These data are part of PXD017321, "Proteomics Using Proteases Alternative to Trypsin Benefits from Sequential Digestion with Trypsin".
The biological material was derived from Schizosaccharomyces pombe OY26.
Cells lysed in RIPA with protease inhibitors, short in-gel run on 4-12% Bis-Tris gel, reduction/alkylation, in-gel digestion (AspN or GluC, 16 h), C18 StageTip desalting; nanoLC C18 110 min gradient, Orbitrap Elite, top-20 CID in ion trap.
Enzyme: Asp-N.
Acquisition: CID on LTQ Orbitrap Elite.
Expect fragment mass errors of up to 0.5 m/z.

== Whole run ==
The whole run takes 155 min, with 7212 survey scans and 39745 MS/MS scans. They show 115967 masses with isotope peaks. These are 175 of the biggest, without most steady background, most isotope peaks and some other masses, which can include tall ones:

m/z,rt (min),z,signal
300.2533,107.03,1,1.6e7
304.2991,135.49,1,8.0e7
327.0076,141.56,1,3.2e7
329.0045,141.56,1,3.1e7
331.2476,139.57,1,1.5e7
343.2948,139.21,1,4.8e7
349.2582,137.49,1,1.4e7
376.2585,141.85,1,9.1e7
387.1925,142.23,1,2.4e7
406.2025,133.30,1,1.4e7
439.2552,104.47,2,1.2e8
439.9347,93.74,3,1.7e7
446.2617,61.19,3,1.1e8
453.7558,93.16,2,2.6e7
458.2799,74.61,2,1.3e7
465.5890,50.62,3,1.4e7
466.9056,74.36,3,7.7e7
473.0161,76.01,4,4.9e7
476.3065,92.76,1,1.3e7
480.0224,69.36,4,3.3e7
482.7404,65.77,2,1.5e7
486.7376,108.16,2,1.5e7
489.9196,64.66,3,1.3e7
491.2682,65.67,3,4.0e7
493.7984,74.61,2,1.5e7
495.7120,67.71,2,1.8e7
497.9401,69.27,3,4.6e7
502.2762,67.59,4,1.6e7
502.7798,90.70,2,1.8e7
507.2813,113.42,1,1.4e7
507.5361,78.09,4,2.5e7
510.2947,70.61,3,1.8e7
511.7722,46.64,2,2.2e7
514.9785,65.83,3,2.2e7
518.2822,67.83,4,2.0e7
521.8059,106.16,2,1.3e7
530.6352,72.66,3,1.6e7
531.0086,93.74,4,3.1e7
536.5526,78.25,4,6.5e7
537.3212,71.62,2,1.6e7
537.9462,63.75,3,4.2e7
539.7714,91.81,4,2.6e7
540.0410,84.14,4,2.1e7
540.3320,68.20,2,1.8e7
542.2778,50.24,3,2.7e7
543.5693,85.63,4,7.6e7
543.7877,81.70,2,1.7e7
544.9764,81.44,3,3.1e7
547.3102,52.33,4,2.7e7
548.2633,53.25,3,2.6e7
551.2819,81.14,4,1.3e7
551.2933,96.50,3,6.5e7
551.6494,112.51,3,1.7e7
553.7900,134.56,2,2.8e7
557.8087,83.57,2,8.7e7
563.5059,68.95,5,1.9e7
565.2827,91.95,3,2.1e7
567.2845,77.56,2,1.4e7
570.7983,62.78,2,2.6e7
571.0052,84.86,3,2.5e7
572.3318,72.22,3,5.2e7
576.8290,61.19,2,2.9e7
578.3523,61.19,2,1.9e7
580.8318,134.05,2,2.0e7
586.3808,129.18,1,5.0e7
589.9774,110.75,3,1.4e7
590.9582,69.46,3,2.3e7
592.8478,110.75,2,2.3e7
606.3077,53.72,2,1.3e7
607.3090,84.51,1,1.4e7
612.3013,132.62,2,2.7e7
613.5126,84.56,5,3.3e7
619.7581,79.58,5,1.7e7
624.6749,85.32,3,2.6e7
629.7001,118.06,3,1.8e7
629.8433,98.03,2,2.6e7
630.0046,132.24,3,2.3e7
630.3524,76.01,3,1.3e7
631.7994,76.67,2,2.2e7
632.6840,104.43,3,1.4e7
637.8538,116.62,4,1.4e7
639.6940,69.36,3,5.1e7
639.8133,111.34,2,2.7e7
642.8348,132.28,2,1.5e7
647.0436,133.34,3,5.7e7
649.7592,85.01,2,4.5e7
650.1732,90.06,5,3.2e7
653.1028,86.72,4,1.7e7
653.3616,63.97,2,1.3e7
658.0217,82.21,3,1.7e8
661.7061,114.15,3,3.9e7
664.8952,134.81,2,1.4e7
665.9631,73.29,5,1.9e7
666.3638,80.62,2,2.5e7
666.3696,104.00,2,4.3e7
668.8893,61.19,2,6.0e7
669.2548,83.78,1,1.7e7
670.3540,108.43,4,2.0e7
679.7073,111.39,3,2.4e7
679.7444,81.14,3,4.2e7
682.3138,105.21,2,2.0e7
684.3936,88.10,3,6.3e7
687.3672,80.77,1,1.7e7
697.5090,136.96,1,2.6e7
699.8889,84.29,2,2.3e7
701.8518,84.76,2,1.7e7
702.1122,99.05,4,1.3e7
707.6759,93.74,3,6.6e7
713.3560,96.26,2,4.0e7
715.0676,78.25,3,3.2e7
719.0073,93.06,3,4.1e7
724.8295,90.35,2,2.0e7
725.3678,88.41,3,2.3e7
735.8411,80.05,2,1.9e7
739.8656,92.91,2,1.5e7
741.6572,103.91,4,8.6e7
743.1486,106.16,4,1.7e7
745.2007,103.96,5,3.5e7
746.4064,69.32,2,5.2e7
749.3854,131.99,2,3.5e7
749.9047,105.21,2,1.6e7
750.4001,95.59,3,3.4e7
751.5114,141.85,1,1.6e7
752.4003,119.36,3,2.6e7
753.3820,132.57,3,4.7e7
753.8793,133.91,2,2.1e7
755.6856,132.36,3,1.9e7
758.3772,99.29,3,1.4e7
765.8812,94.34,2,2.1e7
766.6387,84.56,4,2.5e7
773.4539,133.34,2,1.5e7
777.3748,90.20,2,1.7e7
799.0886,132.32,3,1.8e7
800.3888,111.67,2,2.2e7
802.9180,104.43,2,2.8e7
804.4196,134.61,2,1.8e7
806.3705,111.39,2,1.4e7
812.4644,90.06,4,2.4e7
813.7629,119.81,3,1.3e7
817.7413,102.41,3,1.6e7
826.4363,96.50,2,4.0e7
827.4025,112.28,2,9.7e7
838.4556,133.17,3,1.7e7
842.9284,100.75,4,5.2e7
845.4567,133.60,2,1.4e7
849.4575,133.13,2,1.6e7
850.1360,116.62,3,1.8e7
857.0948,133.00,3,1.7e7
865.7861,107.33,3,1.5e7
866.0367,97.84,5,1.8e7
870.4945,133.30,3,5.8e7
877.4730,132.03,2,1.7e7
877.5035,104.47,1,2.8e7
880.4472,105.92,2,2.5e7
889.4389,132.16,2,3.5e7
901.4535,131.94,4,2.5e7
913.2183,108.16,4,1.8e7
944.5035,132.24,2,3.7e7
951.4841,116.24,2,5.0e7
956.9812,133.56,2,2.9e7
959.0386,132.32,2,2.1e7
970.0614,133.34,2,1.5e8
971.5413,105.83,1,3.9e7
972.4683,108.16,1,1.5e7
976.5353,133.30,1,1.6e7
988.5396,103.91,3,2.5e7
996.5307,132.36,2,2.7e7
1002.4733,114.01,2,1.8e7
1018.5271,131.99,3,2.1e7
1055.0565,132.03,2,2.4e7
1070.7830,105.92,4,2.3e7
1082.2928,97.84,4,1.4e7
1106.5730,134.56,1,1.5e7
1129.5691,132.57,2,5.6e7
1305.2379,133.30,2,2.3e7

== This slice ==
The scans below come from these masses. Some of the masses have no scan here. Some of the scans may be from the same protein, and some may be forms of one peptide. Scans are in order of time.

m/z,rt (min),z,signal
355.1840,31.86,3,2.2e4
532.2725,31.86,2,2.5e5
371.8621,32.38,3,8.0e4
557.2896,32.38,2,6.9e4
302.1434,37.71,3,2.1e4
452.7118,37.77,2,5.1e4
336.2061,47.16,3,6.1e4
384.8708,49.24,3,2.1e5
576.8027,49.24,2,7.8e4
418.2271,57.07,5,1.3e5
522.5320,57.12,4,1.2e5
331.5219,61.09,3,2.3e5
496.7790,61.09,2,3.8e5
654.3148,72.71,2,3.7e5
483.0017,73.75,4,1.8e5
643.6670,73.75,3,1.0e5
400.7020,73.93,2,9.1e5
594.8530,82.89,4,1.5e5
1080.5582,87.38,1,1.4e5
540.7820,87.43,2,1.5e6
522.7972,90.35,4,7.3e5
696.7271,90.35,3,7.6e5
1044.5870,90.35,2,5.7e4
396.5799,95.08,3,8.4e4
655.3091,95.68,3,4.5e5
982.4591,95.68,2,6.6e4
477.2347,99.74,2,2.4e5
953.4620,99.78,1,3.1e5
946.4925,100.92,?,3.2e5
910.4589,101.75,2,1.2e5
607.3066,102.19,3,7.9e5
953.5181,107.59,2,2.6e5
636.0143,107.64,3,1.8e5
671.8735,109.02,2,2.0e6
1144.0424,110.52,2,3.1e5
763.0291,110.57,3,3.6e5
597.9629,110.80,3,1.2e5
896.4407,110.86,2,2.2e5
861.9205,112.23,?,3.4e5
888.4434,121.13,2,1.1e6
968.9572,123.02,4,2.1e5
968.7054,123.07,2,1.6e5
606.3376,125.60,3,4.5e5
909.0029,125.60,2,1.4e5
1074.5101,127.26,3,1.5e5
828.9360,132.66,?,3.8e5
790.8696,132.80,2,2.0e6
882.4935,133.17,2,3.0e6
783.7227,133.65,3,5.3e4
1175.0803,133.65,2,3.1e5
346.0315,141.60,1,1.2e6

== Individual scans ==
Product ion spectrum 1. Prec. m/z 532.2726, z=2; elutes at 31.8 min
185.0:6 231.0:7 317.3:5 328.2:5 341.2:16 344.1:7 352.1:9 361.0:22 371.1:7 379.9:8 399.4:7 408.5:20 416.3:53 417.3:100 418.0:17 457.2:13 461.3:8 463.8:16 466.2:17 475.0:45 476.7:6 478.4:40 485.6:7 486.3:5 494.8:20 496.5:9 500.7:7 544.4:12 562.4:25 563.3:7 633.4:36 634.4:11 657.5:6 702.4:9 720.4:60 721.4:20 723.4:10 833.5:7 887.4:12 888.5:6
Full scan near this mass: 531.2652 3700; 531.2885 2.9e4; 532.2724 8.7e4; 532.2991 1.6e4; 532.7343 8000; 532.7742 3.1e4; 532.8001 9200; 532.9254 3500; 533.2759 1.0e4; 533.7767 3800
Peak assignments: y4+ 461.3, y5+ +T 562.4, y6+ +A 633.4, y6++ 317.3, y7+ +S 720.4, y7++ 361.0, y8+ +L 833.5, y8++ 417.3, y9++ +D 475.0, b2+ +DD 231.0, b3+ +L 344.1, b8+ 887.4, b9++ +T 494.8, y5-H2O+ 544.4, y7-H2O+ 702.4, y8-H2O++ 408.5, y5+ iso1 563.3, y6+ iso1 634.4, y7+ iso1 721.4, b8+ iso1 888.5
Assignment: DDLSATRKTG [99%]

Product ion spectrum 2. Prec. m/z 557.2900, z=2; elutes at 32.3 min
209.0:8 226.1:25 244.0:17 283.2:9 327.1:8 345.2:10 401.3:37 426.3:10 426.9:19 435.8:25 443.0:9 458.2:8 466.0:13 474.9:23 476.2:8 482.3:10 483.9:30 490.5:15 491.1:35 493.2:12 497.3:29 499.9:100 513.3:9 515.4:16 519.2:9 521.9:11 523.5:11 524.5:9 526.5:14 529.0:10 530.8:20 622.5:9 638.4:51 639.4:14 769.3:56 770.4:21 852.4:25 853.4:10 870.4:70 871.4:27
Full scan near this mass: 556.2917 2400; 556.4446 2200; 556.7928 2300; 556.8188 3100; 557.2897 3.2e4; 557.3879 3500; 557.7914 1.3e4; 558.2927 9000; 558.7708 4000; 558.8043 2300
Peak assignments: y5+ 638.4, y6+ +M 769.3, y7+ +T 870.4, y7++ 435.8, y8++ +K 499.9, b2+ +DK 244.0, b3+ +T 345.2, b4+ +M 476.2, y4-H2O+ 519.2, y7-H2O+ 852.4, b2-H2O+ 226.1, b3-H2O+ 327.1, b4-H2O+ 458.2, y5+ iso1 639.4, y6+ iso1 770.4, y7-H2O+ iso1 853.4, y7+ iso1 871.4
Assignment: DKTMTSKRF [99%]

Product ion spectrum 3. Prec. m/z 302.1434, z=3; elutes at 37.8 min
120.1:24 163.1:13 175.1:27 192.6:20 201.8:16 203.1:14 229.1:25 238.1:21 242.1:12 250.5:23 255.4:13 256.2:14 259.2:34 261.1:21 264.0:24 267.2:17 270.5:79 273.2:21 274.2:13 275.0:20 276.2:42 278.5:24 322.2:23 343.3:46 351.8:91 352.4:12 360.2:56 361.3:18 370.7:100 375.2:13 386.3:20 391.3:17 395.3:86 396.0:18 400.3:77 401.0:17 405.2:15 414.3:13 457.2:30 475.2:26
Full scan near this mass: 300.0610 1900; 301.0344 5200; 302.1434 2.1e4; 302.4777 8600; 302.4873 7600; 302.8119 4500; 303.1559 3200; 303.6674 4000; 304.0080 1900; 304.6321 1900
Peak assignments: y3+ +GFH 360.2, y4+ +D 475.2, y4++ 238.1, y6++ +KV 351.8, y7++ +S 395.3, b2+ +DS 203.1, b5++ +KVD 273.2, b7++ +GF 375.2, a2+ 175.1, F immonium 120.1, y3+ iso1 361.3
Assignment: DSKVDGFH [99%]

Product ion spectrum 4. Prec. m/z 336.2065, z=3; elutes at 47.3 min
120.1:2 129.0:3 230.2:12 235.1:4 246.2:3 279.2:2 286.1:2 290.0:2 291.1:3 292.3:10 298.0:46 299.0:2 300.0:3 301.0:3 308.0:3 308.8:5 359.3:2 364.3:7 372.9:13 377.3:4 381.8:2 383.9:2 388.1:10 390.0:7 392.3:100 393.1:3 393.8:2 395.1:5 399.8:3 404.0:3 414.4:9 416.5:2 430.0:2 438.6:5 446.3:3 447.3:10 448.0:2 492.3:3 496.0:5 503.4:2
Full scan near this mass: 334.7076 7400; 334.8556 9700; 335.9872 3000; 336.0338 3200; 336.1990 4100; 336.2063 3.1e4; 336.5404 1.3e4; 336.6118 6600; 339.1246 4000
Peak assignments: y4+ 503.4, y6++ +KI 372.9, y7+++ +F 298.0, a2+ 235.1, F immonium 120.1
Assignment: DFKISRKL [90%]

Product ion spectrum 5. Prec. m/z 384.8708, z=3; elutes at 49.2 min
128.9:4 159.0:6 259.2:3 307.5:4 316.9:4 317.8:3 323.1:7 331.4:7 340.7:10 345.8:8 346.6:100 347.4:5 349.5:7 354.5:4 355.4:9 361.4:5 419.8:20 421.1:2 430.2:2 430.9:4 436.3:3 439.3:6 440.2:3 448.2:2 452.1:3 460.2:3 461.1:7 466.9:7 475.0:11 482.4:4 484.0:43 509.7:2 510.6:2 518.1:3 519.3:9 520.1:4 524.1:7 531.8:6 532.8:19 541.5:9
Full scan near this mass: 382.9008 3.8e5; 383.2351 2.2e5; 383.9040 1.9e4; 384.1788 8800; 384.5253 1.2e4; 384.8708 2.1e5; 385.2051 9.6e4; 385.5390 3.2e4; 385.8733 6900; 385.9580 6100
Peak assignments: y6++ 419.8, y7++ +K 484.0, y8++ +A 519.3, b8++ 532.8, b8+++ 355.4, y5++ or y8+++ 346.6
Assignment: DAKFRKMWA [99%]

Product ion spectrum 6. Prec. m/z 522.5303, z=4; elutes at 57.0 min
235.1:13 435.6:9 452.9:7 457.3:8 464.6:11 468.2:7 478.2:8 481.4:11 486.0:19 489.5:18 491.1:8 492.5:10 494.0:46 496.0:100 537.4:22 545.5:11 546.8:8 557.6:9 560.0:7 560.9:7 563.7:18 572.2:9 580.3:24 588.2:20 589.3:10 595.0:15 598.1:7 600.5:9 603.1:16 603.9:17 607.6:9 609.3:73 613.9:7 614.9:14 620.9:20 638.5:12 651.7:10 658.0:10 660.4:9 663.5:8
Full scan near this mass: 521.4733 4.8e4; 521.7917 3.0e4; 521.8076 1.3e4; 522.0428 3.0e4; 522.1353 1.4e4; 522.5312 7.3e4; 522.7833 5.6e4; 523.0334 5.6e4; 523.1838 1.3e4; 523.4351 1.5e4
Peak assignments: y4+ 537.4, y5+ +T 638.5, y9++ 557.6, b4+ 478.2, b9++ 545.5, a2+ 235.1, b10++ or y15+++ 609.3
Assignment: DFSKLRINDKTMTSKRF [99%]

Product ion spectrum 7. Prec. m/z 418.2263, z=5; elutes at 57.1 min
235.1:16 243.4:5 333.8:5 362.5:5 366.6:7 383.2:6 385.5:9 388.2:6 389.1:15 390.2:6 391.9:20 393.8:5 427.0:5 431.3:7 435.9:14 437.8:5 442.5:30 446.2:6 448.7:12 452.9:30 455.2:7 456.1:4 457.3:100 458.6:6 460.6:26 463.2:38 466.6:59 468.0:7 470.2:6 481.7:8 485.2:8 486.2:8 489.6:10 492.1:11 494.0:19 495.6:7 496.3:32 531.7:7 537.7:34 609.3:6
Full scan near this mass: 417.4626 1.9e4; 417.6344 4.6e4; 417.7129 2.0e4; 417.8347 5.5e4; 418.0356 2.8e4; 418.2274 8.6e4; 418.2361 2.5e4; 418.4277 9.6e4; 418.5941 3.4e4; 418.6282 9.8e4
Peak assignments: y6++ 385.5, y7++ +T 435.9, a2+ 235.1
Assignment: DFSKLRINDKTMTSKRF [90%]

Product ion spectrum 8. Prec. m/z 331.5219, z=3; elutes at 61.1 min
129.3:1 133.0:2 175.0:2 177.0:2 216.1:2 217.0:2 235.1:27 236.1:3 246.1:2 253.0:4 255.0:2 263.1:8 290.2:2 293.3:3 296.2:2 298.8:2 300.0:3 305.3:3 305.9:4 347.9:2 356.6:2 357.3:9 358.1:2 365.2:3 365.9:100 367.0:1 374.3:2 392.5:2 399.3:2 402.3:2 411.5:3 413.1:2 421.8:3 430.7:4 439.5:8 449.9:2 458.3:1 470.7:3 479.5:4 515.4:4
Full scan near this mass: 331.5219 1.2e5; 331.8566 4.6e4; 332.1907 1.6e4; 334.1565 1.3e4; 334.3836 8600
Peak assignments: y2+ +IN 246.1, y3+ +R 402.3, y4+ +L 515.4, y6++ +SK 365.9, y7++ +F 439.5, b2+ +DF 263.1, a2+ 235.1
Assignment: DFSKLRIN [99%]

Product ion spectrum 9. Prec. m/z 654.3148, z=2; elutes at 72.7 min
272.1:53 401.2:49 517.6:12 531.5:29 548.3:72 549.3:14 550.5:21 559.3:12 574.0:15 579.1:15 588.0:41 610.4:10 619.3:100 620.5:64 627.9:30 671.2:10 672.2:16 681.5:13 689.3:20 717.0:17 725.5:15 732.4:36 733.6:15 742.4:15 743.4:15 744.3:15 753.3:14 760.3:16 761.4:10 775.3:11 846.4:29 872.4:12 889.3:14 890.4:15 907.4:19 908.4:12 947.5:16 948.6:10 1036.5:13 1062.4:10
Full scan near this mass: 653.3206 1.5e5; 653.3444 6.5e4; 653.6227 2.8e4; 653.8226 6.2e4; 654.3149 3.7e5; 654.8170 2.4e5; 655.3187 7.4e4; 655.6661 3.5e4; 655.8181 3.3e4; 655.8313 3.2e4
Peak assignments: y2+ +PR 272.1, y3+ +E 401.2, y4+ +F 548.3, y5+ +A 619.3, y6+ +L 732.4, y7+ +N 846.4, y8+ +T 947.5, b7+ 689.3, b8+ +A 760.3, b9+ +F 907.4, b10+ +E 1036.5, y11-H2O++ 588.0, b7-H2O+ 671.2, b7-NH3+ 672.2, b8-H2O+ 742.4, b9-H2O+ 889.3, b9-NH3+ 890.4, y4+ iso1 549.3, y6+ iso1 733.6, b9+ iso1 908.4, y8+ iso1 948.6
Assignment: DGSTTNLAFEPR [99%]

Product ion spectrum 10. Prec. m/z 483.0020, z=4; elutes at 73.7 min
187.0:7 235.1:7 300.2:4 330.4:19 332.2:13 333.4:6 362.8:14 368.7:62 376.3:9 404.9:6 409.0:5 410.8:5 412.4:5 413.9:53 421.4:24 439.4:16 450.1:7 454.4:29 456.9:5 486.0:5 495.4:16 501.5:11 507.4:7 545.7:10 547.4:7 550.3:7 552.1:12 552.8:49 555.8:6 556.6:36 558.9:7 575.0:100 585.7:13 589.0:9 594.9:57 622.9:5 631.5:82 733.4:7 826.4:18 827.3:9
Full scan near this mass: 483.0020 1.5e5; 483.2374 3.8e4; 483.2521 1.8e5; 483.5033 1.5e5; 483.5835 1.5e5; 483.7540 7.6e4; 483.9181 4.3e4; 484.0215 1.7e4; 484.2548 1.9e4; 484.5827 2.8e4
Peak assignments: y6+ 826.4, y6++ 413.9, y13+++ 556.6, b8+++ 330.4, b9++ +D 552.8, b9+++ 368.7, b11+++ +PD 439.4, b13+++ +RY 545.7, b14+++ +F 594.9, a2+ 235.1, y6+ iso1 827.3
Assignment: DFKISRKLDPDRYFE [90%]

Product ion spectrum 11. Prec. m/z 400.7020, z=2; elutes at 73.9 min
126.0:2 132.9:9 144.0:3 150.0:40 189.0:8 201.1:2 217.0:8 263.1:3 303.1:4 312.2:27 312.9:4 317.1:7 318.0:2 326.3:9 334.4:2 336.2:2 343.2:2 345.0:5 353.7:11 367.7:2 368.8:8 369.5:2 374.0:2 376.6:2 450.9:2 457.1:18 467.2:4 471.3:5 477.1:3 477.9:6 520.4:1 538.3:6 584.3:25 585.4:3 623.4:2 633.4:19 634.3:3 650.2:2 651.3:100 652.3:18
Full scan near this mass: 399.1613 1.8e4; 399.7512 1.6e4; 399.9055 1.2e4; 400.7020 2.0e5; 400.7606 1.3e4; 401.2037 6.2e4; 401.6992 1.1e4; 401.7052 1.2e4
Peak assignments: y1+ +M 150.0, y2+ +L 263.1, y4+ +HA 471.3, y5+ +I 584.3, y6++ +T 343.2, b2+ +DT 217.0, b4+ +IH 467.2, b5+ +A 538.3, b6+ +L 651.3, b6++ 326.3, b3-H2O+ 312.2, b6-H2O+ 633.4, a2+ 189.0, a6+ 623.4, y5+ iso1 585.4, b6-H2O+ iso1 634.3, b6+ iso1 652.3
Assignment: DTIHALM [99%]

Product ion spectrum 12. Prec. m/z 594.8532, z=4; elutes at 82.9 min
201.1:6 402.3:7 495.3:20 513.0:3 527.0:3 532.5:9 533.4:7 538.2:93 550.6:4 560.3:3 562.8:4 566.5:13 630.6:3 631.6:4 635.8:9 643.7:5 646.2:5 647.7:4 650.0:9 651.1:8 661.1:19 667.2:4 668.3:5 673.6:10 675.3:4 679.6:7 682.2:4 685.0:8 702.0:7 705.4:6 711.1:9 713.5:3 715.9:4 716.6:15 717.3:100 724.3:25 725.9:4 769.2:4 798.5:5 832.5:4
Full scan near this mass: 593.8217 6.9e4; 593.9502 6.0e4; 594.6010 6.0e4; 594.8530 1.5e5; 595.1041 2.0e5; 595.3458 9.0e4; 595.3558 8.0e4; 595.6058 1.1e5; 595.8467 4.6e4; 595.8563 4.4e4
Peak assignments: y6+ 673.6, y12++ 661.1, y17+++ 635.8, b13++ 724.3, a2+ 201.1
Assignment: DIPFIKKVDAVGYEKKIKATI [55%]; alternatively another sequence or form [45%]

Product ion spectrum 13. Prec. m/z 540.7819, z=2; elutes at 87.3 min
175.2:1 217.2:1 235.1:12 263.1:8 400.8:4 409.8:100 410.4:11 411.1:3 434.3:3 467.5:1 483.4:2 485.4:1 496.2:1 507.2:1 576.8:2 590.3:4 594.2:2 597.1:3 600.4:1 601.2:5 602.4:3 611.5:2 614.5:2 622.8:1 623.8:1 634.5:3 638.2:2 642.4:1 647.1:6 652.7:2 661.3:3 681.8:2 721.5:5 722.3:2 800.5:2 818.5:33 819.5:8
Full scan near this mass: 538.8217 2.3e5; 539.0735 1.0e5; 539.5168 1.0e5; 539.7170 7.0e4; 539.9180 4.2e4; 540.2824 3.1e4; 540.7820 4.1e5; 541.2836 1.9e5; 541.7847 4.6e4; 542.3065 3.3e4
Peak assignments: y4+ 434.3, y6+ +LS 634.5, y7+ +S 721.5, y8+ +P 818.5, y8++ 409.8, b2+ +DF 263.1, y8-H2O++ 400.8, a2+ 235.1, y7+ iso1 722.3
Assignment: DFPSLSSISK [99%]

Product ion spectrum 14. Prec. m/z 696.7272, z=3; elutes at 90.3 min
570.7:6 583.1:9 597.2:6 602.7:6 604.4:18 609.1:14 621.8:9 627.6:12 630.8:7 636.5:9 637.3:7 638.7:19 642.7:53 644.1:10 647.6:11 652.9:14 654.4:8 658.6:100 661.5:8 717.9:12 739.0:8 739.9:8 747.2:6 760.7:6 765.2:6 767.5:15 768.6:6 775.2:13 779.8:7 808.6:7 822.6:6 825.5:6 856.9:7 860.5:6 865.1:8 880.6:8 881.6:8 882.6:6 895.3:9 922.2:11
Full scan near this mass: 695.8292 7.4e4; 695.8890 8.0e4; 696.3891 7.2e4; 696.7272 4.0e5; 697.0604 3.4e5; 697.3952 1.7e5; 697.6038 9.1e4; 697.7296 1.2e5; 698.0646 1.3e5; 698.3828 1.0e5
Peak assignments: y5+ 654.4, y6+ +L 767.5, y7+ +L 880.6, y13++ 739.0, y17+++ 658.6, b12++ 661.5, b13++ +L 717.9, b14++ +N 775.2, b15++ +T 825.5, y6+ iso1 768.6
Assignment: DLNLRAGRLAQLLNTRTY [90%]

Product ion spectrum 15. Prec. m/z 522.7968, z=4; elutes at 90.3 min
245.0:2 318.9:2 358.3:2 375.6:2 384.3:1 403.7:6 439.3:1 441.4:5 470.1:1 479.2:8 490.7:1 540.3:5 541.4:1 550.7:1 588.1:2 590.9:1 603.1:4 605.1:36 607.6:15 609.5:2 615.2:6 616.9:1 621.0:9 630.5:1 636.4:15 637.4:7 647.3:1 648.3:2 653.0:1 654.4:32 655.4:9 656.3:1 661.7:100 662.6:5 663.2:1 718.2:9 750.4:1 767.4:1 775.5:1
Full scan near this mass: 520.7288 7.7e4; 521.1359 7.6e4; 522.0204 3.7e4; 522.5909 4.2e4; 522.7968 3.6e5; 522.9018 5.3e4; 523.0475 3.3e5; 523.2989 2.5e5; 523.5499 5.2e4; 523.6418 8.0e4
The same neutral mass as scan 14, at another charge and at about the same time. Shared peaks include scan 14's b12++, b13++ and y5+.
Peak assignments: y5+ 654.4, y16+++ 621.0, b11++ 605.1, b11+++ 403.7, b12++ +L 661.7, b13++ +L 718.2, b13+++ 479.2, y5-H2O+ or b17+++ 636.4, y5+ iso1 655.4
Assignment: DLNLRAGRLAQLLNTRTY [90%]

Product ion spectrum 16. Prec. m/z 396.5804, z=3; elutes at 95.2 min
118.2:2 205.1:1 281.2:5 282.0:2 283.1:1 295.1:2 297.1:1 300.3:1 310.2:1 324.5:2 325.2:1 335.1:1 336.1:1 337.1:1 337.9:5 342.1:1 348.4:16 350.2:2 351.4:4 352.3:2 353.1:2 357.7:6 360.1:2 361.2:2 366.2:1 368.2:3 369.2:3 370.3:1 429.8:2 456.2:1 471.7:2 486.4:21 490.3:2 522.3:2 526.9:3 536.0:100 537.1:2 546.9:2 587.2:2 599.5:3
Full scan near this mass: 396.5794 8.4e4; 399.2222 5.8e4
Peak assignments: y5+ 599.5, b5++ 295.1, b9++ 536.0, b9-H2O++ 526.9, y4+ or b8++ 486.4
Assignment: DGRLFIRLVV [99%]

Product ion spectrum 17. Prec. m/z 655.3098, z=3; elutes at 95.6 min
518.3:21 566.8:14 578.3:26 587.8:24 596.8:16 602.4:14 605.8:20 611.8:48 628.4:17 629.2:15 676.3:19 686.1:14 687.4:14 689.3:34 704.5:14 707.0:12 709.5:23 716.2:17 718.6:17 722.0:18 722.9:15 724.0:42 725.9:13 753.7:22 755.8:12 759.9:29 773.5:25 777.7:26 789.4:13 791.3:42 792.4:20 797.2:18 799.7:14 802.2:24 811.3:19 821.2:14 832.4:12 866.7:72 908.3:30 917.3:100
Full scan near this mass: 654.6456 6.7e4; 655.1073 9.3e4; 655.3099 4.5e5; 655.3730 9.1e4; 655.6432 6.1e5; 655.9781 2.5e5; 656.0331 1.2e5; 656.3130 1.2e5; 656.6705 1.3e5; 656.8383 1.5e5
Peak assignments: y4+ 518.3, y6+ +WQ 832.4, y11++ 718.6, b6+ 676.3, b7+ +D 791.3, b10++ +PDE 566.8, b12++ +WQ 724.0, b14++ +RE 866.7, b15++ +T 917.3, b15+++ 611.8, y5-H2O+ 628.4, b7+ iso1 792.4
Assignment: DSRVAFDPDEWQRETL [99%]

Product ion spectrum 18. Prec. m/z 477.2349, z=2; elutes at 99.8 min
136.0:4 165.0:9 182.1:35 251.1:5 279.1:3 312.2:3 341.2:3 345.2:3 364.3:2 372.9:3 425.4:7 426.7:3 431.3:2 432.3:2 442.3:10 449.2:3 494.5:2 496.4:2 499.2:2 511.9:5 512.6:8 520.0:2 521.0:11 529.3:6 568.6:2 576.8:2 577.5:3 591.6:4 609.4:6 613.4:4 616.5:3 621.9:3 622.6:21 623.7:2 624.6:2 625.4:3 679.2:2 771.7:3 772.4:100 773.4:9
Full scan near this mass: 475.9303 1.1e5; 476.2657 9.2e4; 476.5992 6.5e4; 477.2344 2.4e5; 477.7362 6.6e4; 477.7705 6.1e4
Peak assignments: y1+ +Y 182.1, y2+ +Y 345.2, y3+ +P 442.3, y4+ +S 529.3, b3+ +DPV 312.2, b6+ +ISP 609.4, b7+ +Y 772.4, y1-NH3+ 165.0, Y immonium 136.0, b7+ iso1 773.4
Assignment: DPVISPYY [99%]

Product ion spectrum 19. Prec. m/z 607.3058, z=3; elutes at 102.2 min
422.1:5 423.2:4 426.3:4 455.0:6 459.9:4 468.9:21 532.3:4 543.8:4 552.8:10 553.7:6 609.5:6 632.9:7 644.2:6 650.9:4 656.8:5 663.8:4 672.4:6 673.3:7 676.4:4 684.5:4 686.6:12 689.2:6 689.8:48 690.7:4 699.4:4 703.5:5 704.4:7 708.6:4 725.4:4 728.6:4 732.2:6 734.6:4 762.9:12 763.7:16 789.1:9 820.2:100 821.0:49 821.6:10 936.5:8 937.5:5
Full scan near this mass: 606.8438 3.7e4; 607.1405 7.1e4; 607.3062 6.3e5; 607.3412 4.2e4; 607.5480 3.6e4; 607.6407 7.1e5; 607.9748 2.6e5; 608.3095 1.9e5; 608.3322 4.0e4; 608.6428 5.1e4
Peak assignments: y11++ 684.5, b8+ 936.5, b8++ 468.9, b10++ +PA 552.8, b11++ +I 609.5, b12++ +C[Carbamidomethyl] 689.8, b13++ +F 762.9, b14++ +N 820.2, b8+ iso1 937.5
Assignment: DLHSKELLPAIC[Carbamidomethyl]FNY [99%]

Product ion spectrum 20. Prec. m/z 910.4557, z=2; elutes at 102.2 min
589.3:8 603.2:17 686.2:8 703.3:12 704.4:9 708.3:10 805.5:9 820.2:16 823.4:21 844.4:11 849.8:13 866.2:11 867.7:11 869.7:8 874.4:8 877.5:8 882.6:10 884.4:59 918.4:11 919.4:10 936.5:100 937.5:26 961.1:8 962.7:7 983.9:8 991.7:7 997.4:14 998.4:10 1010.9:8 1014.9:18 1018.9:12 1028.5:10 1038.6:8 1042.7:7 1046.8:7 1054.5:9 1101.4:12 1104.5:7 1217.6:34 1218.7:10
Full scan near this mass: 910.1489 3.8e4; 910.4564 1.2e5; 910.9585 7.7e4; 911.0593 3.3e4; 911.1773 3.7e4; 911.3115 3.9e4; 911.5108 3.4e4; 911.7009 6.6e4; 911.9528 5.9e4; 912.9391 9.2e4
Peak assignments: y4+ 603.2, y7+ +PAI 884.4, y8+ +L 997.4, b7+ 823.4, b8+ +L 936.5, b10+ +PA 1104.5, b11+ +I 1217.6, b8-H2O+ 918.4, b8+ iso1 937.5, y8+ iso1 998.4, b11+ iso1 1218.7
Assignment: DLHSKELLPAIC[Carbamidomethyl]FNY [90%]

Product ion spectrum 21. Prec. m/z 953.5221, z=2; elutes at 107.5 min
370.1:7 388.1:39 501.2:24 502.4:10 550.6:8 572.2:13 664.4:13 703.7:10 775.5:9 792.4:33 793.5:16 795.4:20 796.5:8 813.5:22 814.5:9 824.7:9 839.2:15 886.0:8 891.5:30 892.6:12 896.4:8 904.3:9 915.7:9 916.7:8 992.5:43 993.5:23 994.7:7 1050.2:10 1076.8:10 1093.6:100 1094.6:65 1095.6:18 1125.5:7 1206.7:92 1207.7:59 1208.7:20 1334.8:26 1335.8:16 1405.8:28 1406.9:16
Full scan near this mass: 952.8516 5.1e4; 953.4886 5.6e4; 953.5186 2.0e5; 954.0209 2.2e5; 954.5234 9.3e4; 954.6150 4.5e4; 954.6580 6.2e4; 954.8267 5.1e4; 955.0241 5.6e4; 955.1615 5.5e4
Peak assignments: y5+ 664.4, y6+ +Q 792.4, y7+ +V 891.5, y8+ +T 992.5, y9+ +T 1093.6, y10+ +L 1206.7, y11+ +K 1334.8, y12+ +A 1405.8, y12++ 703.7, y14++ +EI 824.7, b3+ +[Acetyl]-SEE 388.1, b4+ +I 501.2, b5+ +A 572.2, b7+ +KL 813.5, y6-NH3+ 775.5, b3-H2O+ 370.1, b7-H2O+ 795.4, b8-H2O+ 896.4, b15-H2O++ 886.0, b4+ iso1 502.4, y6+ iso1 793.5, b7+ iso1 814.5, y7+ iso1 892.6, y8+ iso1 993.5, y9+ iso1 1094.6, y10+ iso1 1207.7, y11+ iso1 1335.8, y12+ iso1 1406.9
Assignment: [Acetyl]-SEEIAKLTTVQNYRLV [99%]

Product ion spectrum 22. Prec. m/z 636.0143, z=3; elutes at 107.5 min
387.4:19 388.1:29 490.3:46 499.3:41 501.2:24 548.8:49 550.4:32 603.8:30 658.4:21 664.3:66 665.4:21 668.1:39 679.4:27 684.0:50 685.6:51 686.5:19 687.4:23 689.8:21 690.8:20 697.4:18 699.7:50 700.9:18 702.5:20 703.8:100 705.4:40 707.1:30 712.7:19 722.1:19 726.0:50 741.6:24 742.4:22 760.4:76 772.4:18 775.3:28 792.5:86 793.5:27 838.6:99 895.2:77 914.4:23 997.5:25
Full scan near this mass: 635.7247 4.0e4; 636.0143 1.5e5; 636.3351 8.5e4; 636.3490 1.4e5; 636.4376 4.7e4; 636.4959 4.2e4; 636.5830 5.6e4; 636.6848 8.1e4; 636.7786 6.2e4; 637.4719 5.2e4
The same neutral mass as scan 21, at another charge and at about the same time. The peaks in common include that scan's b3+, b4+, y5+, y6+ and y12++.
Peak assignments: y3+ +RLV 387.4, y4+ +Y 550.4, y5+ +N 664.3, y6+ +Q 792.5, y10++ 603.8, y11++ +K 668.1, y12++ +A 703.8, b3+ +[Acetyl]-SEE 388.1, b4+ +I 501.2, b8+ 914.4, b14++ 838.6, b15++ +L 895.2, b9-H2O+ 997.5, b13++ or y13++ 760.4, y5+ iso1 665.4, y6+ iso1 793.5
Assignment: [Acetyl]-SEEIAKLTTVQNYRLV [99%]

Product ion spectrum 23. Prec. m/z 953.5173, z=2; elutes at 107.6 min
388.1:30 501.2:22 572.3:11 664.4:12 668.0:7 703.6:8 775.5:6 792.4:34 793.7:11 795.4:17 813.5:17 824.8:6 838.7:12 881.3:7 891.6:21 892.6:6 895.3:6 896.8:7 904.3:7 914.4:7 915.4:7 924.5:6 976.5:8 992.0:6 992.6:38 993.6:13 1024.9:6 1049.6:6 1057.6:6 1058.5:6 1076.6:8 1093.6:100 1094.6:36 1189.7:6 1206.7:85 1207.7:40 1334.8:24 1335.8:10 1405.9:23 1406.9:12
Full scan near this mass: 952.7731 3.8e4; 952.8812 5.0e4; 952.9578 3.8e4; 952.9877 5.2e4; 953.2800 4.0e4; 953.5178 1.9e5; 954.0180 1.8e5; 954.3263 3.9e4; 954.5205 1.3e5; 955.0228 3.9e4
The same neutral mass as scan 22, in a different charge state and at about the same time. The peaks in common include scan 22's b3+, b4+, b8+, b14++, y5+, y6+, y11++ and y12++.
Peak assignments: y5+ 664.4, y6+ +Q 792.4, y7+ +V 891.6, y8+ +T 992.6, y9+ +T 1093.6, y10+ +L 1206.7, y11+ +K 1334.8, y11++ 668.0, y12+ +A 1405.9, y12++ 703.6, b3+ +[Acetyl]-SEE 388.1, b4+ +I 501.2, b5+ +A 572.3, b7+ +KL 813.5, b8+ +T 914.4, b14++ 838.7, y6-NH3+ 775.5, y9-NH3+ 1076.6, y10-NH3+ 1189.7, b7-H2O+ 795.4, y7+ iso1 892.6, y8+ iso1 993.6, y9+ iso1 1094.6, y10+ iso1 1207.7, y11+ iso1 1335.8, y12+ iso1 1406.9
Assignment: [Acetyl]-SEEIAKLTTVQNYRLV [99%]

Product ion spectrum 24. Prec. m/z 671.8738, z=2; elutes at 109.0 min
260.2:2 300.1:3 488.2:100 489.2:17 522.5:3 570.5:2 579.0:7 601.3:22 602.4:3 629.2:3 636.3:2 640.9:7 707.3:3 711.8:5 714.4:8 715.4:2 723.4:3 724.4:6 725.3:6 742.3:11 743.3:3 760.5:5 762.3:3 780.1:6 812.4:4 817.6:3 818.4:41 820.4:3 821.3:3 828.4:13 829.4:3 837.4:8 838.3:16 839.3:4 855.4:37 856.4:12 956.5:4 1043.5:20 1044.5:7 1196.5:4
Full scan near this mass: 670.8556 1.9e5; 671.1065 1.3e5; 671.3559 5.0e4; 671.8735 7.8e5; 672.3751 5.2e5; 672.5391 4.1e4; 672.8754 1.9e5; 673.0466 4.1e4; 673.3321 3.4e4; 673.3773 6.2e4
Peak assignments: y2+ +LK 260.2, y4+ +PM 488.2, y5+ +L 601.3, y6+ +L 714.4, y7+ +N 828.4, y8+ +Q 956.5, y9+ +S 1043.5, y10++ +I 579.0, b3+ +DAI 300.1, b6+ +SQN 629.2, b7+ +L 742.3, b8+ +L 855.4, b11+ +PML 1196.5, b7-H2O+ 724.4, b7-NH3+ 725.3, b8-H2O+ 837.4, b8-NH3+ 838.3, y4+ iso1 489.2, y5+ iso1 602.4, y6+ iso1 715.4, b7+ iso1 743.3, y7+ iso1 829.4, b8-NH3+ iso1 839.3, b8+ iso1 856.4, y9+ iso1 1044.5
Assignment: DAISQNLLPMLK [99%]

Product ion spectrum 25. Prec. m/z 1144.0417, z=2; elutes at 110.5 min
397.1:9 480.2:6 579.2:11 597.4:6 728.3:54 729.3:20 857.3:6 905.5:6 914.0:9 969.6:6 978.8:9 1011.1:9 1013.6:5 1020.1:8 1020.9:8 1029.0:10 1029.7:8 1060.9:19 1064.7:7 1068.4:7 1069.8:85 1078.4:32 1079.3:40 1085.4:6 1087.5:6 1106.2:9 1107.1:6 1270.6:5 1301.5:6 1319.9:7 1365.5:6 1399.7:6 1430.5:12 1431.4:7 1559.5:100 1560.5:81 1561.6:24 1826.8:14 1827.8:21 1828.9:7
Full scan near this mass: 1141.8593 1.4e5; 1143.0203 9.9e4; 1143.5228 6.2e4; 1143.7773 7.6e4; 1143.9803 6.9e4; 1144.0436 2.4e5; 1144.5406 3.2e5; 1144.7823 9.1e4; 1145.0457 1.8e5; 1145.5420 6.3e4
Peak assignments: y7+ 728.3, y8+ +E 857.3, y11+ +QRE 1270.6, y12+ +E 1399.7, b10+ 1301.5, b11+ +E 1430.5, b12+ +E 1559.5, b15+ +PGI 1826.8, b15++ 914.0, b16++ +E 978.8, b17++ +T 1029.0, b18++ +V 1078.4, y7+ iso1 729.3, b11+ iso1 1431.4, b12+ iso1 1560.5
Assignment: DTEEWNLEQREEPGIETVL [99%]

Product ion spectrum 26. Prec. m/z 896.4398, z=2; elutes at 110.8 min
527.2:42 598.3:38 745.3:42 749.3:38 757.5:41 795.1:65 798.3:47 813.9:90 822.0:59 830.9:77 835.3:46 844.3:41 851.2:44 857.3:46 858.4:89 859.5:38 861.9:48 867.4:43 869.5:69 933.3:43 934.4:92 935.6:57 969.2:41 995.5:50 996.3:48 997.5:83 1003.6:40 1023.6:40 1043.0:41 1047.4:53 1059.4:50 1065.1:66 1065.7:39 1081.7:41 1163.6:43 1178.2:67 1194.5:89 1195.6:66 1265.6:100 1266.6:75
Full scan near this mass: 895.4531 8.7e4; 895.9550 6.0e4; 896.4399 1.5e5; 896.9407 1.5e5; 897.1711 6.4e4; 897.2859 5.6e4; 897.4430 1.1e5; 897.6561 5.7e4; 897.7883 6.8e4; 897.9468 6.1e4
Peak assignments: y9+ 934.4, y10+ +I 1047.4, y11+ +F 1194.5, y12+ +A 1265.6, b5+ 527.2, b6+ +A 598.3, b7+ +F 745.3, b8+ +I 858.4, b9+ +H 995.5, b11+ +PA 1163.6, b8+ iso1 859.5, y9+ iso1 935.6, y11+ iso1 1195.6, y12+ iso1 1266.6
Assignment: DLGQIAFIHPAAAM[Oxidation]SFS [90%]

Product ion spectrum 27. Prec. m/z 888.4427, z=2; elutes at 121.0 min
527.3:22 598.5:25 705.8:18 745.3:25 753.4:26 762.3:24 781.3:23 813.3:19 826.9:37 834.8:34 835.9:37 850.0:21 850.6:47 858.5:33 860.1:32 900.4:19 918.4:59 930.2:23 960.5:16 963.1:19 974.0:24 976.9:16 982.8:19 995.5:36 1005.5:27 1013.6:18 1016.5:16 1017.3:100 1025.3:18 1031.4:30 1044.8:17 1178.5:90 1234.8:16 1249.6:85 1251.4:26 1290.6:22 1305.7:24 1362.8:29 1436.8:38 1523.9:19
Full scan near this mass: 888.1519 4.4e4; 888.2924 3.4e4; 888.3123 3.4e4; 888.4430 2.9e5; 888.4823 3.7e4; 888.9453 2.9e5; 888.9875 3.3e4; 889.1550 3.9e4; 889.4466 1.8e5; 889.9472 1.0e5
Against scan 26, the neutral mass is about 15.99 Da lighter. Shared peaks include that scan's b5+, b7+, b8+ and b9+. Moved by the same mass: scan 26's y9+ to 918.4, y10+ to 1031.4, y11+ to 1178.5, y12+ to 1249.6.
Peak assignments: y8+ 781.3, y9+ +H 918.4, y10+ +I 1031.4, y11+ +F 1178.5, y12+ +A 1249.6, y13+ +I 1362.8, b5+ 527.3, b7+ +AF 745.3, b8+ +I 858.5, b9+ +H 995.5, b13+ 1305.7, b14+ +M 1436.8, b15++ +S 762.3, b16++ +F 835.9, y9-H2O+ 900.4
Assignment: DLGQIAFIHPAAAMSFS [99%]

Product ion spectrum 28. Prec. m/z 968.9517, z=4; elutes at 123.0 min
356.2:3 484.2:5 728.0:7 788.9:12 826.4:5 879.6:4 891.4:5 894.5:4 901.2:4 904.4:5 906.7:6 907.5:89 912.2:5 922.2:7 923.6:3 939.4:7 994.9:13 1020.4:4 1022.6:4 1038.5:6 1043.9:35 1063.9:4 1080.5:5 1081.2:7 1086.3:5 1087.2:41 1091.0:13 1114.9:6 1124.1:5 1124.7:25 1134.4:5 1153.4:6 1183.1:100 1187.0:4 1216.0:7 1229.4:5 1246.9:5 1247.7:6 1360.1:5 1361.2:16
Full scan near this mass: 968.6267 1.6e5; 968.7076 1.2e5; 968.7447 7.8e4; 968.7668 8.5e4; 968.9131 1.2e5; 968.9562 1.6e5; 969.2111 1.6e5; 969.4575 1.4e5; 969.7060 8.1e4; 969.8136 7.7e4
Peak assignments: -
Assignment: no reliable match

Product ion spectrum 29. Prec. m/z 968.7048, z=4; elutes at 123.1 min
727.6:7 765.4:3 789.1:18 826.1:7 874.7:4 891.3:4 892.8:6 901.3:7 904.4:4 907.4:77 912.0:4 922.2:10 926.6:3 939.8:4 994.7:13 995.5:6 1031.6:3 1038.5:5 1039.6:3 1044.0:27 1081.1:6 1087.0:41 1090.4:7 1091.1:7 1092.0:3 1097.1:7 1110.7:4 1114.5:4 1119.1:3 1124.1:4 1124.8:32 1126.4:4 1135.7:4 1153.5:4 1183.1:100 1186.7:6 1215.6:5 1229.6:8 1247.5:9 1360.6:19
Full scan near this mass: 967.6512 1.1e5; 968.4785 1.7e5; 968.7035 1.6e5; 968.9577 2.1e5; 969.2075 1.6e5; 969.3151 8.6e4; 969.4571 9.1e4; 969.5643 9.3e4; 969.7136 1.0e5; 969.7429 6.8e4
Peak assignments: y21++ 1183.1, y21+++ 789.1, y24++ +PEE 1360.6, y24+++ 907.4, y26+++ +FD 994.7, b7+ 891.3, b8+ +F 1038.5, b9+ +D 1153.5, y22++ or y32-NH3+++ 1247.5
Assignment: DISWIEFFDPEEPSPEFSFAGAKSTYGKEELYR [90%]

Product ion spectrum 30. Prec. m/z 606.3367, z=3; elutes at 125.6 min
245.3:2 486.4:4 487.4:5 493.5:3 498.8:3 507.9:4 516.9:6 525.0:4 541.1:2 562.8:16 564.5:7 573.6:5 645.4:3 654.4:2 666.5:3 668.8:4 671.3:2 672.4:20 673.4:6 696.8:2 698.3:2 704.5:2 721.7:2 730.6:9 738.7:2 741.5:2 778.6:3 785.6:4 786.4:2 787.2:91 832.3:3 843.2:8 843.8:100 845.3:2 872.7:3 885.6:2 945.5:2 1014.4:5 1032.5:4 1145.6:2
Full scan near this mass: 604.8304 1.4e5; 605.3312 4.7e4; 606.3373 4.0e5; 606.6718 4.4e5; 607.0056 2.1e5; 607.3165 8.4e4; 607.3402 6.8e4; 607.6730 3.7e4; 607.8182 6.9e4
Peak assignments: y2+ +IL 245.3, y4+ +KL 486.4, y5+ +W 672.4, y6+ +L 785.6, y7+ +S 872.7, y8++ +L 493.5, b7+ 832.3, b8+ +L 945.5, b9+ +S 1032.5, b9++ 516.9, b10+ +L 1145.6, b10++ 573.6, b11++ +W 666.5, b12++ +K 730.6, b13++ +L 787.2, b14++ +I 843.8, b14+++ 562.8, y5-H2O+ 654.4, b9-H2O+ 1014.4, b9-H2O++ 507.9, y5+ iso1 673.4
Assignment: DIC[Carbamidomethyl]RESALSLWKLIL [99%]

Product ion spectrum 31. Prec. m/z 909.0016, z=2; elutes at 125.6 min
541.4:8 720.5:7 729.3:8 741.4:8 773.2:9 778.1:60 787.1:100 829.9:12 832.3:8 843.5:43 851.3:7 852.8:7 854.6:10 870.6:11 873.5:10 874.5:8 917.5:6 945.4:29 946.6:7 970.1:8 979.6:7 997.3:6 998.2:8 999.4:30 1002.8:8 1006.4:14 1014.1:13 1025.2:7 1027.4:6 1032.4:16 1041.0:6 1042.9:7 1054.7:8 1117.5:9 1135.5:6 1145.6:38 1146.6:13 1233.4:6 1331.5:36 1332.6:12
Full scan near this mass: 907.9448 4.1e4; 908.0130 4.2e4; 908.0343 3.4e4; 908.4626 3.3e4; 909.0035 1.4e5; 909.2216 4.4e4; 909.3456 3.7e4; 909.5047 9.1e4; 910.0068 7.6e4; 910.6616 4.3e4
The same neutral mass as scan 30, in a different charge state and at about the same time. Shared peaks include scan 30's b7+, b8+, b9+, b10+, b13++ and b14++.
Peak assignments: b7+ 832.3, b8+ +L 945.4, b9+ +S 1032.4, b10+ +L 1145.6, b11+ +W 1331.5, b13++ +KL 787.1, b14++ +I 843.5, y7-H2O+ 854.6, a10+ 1117.5, b8+ iso1 946.6, b10+ iso1 1146.6, b11+ iso1 1332.6
Assignment: DIC[Carbamidomethyl]RESALSLWKLIL [99%]

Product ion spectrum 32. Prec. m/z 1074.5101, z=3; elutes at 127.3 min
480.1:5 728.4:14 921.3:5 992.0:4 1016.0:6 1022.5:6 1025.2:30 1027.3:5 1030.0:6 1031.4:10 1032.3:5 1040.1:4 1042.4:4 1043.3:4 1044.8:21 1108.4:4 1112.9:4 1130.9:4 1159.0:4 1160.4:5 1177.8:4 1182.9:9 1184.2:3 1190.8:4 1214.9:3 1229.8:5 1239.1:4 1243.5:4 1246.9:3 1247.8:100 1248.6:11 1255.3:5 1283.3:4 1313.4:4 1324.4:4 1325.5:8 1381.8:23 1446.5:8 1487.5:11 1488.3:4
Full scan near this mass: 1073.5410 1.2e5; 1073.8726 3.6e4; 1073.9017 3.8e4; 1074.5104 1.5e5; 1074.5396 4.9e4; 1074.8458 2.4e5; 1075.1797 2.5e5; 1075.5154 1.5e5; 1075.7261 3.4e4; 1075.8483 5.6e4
Peak assignments: y7+ 728.4, b19++ 1182.9, b20++ +E 1247.8, b17-H2O++ 1031.4, a9+ 1022.5, b25-H2O++ or b25-NH3++ 1487.5
Assignment: DPVISPYYDTEEWNLEQREEPGIETVL [60%]; alternatively another sequence or form [40%]

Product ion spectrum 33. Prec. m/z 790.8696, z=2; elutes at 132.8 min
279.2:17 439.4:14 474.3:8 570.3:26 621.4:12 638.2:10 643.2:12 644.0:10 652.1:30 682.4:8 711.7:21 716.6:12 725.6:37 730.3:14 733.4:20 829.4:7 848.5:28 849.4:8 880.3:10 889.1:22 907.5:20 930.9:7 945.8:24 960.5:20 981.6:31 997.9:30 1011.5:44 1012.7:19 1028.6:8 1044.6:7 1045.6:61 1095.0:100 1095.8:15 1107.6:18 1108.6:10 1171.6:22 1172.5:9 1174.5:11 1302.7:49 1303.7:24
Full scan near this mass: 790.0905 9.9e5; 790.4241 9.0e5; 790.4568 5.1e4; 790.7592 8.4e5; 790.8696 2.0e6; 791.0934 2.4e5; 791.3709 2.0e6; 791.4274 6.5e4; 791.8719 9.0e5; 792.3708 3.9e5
Peak assignments: y2+ +FL 279.2, y4+ +C[Carbamidomethyl]M 570.3, y7+ +KVY 960.5, y8+ +F 1107.6, b4+ 474.3, b5+ +F 621.4, b7+ +KV 848.5, b8+ +Y 1011.5, b9+ +C[Carbamidomethyl] 1171.6, b10+ +M 1302.7, b11++ +F 725.6, y5+ or y11++ 733.4, b7+ iso1 849.4, y8+ iso1 1108.6, b9+ iso1 1172.5, b10+ iso1 1303.7
Assignment: DMNLFKVYC[Carbamidomethyl]MFL [99%]

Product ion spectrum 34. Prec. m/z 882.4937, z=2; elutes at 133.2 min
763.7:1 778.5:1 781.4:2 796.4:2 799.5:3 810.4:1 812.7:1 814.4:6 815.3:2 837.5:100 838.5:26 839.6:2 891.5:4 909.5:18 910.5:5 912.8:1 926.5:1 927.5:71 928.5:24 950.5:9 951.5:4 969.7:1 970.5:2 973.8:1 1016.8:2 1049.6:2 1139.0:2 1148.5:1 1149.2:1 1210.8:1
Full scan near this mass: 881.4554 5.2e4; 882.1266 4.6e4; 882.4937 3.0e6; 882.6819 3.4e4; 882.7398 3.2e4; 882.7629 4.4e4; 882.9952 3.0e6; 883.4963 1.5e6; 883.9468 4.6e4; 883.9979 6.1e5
Peak assignments: y8+ 837.5, y9+ +L 950.5, y10+ +V 1049.6, b8+ 814.4, b9+ +L 927.5, b8-H2O+ 796.4, b9-H2O+ 909.5, b8+ iso1 815.3, y8+ iso1 838.5, b9+ iso1 928.5, y9+ iso1 951.5
Assignment: DLAQSTVVLPPLPTEIA [90%]

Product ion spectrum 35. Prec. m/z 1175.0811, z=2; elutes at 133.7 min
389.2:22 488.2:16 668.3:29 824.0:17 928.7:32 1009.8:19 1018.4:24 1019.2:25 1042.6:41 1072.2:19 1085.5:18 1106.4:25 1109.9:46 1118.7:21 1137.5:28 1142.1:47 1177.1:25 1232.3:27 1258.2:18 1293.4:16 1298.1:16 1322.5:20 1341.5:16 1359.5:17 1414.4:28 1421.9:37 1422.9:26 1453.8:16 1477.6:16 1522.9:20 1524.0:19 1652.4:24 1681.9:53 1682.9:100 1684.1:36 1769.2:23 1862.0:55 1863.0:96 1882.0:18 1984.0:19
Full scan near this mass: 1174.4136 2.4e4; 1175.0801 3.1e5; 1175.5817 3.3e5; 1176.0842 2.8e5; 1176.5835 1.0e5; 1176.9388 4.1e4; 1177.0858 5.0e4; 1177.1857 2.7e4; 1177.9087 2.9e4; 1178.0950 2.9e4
Peak assignments: y6+ 668.3, y9+ +IDI 1009.8, y13+ 1421.9, y14+ +T 1522.9, y17+ +PIE 1862.0, b3+ +DLC[Carbamidomethyl] 389.2, b4+ +V 488.2, b8+ 928.7, b13+ 1453.8, b15+ +DI 1681.9, b16+ +S 1769.2, b17+ +L 1882.0, y13+ iso1 1422.9, y14+ iso1 1524.0
Assignment: DLC[Carbamidomethyl]VPIETPVSEIDISLTAYN [90%]

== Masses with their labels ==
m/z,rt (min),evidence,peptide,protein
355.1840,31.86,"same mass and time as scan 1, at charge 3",DDLSATRKTG,SPAC694.02
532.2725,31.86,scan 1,DDLSATRKTG,SPAC694.02
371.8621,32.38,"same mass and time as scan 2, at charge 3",DKTMTSKRF,SPAC694.02
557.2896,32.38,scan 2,DKTMTSKRF,SPAC694.02
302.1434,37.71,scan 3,DSKVDGFH,SPAC694.02
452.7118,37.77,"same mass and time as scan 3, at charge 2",DSKVDGFH,SPAC694.02
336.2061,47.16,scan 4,DFKISRKL,SPAC694.02
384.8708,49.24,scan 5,DAKFRKMWA,SPAC694.02
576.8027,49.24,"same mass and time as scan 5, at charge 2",DAKFRKMWA,SPAC694.02
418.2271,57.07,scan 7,DFSKLRINDKTMTSKRF,SPAC694.02
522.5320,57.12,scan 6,DFSKLRINDKTMTSKRF,SPAC694.02
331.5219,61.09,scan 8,DFSKLRIN,SPAC694.02
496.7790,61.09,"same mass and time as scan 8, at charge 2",DFSKLRIN,SPAC694.02
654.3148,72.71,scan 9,DGSTTNLAFEPR,SPAC694.02
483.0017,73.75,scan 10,DFKISRKLDPDRYFE,SPAC694.02
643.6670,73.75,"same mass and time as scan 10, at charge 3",DFKISRKLDPDRYFE,SPAC694.02
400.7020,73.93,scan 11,DTIHALM,SPAC694.02
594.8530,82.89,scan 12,DIPFIKKVDAVGYEKKIKATI (uncertain),"SPAC694.02, if the peptide is right"
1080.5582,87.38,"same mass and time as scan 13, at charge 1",DFPSLSSISK,SPAC694.02
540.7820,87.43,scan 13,DFPSLSSISK,SPAC694.02
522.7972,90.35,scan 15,DLNLRAGRLAQLLNTRTY,SPAC694.02
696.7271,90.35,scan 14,DLNLRAGRLAQLLNTRTY,SPAC694.02
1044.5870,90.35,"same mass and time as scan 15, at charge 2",DLNLRAGRLAQLLNTRTY,SPAC694.02
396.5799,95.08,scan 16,DGRLFIRLVV,SPAC694.02
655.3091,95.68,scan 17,DSRVAFDPDEWQRETL,SPAC694.02
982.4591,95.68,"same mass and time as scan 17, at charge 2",DSRVAFDPDEWQRETL,SPAC694.02
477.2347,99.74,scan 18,DPVISPYY,SPAC694.02
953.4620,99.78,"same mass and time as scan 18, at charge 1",DPVISPYY,SPAC694.02
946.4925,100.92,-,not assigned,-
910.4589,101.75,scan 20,DLHSKELLPAIC[Carbamidomethyl]FNY,SPAC694.02
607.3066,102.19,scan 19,DLHSKELLPAIC[Carbamidomethyl]FNY,SPAC694.02
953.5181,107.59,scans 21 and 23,[Acetyl]-SEEIAKLTTVQNYRLV,SPAC694.02
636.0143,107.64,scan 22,[Acetyl]-SEEIAKLTTVQNYRLV,SPAC694.02
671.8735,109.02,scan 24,DAISQNLLPMLK,SPAC694.02
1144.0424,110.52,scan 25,DTEEWNLEQREEPGIETVL,SPAC694.02
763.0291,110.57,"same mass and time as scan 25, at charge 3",DTEEWNLEQREEPGIETVL,SPAC694.02
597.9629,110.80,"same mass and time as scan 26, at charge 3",DLGQIAFIHPAAAM[Oxidation]SFS,SPAC694.02
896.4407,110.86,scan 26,DLGQIAFIHPAAAM[Oxidation]SFS,SPAC694.02
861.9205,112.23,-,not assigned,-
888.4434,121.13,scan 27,DLGQIAFIHPAAAMSFS,SPAC694.02
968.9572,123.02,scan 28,not assigned,-
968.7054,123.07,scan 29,DISWIEFFDPEEPSPEFSFAGAKSTYGKEELYR,SPAC694.02
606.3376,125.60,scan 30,DIC[Carbamidomethyl]RESALSLWKLIL,SPAC694.02
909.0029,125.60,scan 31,DIC[Carbamidomethyl]RESALSLWKLIL,SPAC694.02
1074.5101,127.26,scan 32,DPVISPYYDTEEWNLEQREEPGIETVL (uncertain),"SPAC694.02, if the peptide is right"
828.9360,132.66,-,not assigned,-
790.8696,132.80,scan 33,DMNLFKVYC[Carbamidomethyl]MFL,SPAC694.02
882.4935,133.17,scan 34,DLAQSTVVLPPLPTEIA,SPAC694.02
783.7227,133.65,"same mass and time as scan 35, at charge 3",DLC[Carbamidomethyl]VPIETPVSEIDISLTAYN,SPAC694.02
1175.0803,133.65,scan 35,DLC[Carbamidomethyl]VPIETPVSEIDISLTAYN,SPAC694.02
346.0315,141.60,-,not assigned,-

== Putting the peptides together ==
- Scans 1, 2, 3, 4, 5, 6, 7, 8, 9, 10, 11, 13, 14, 15, 16, 17, 18, 19, 20, 21, 22, 23, 24, 25, 26, 27, 29, 30, 31, 33, 34 and 35: 25 peptides of Uncharacterized helicase C694.02 (SPAC694.02, Q9P7T8). These scans cover residues 2-17, 315-322, 326-335, 346-360, 371-455, 585-602, 729-744, 948-976, 992-1006, 1072-1098, 1170-1202, 1351-1357, 1469-1485, 1691-1702 and 1709-1717 of its 1717 residues. Scans 12 and 32 may belong here too.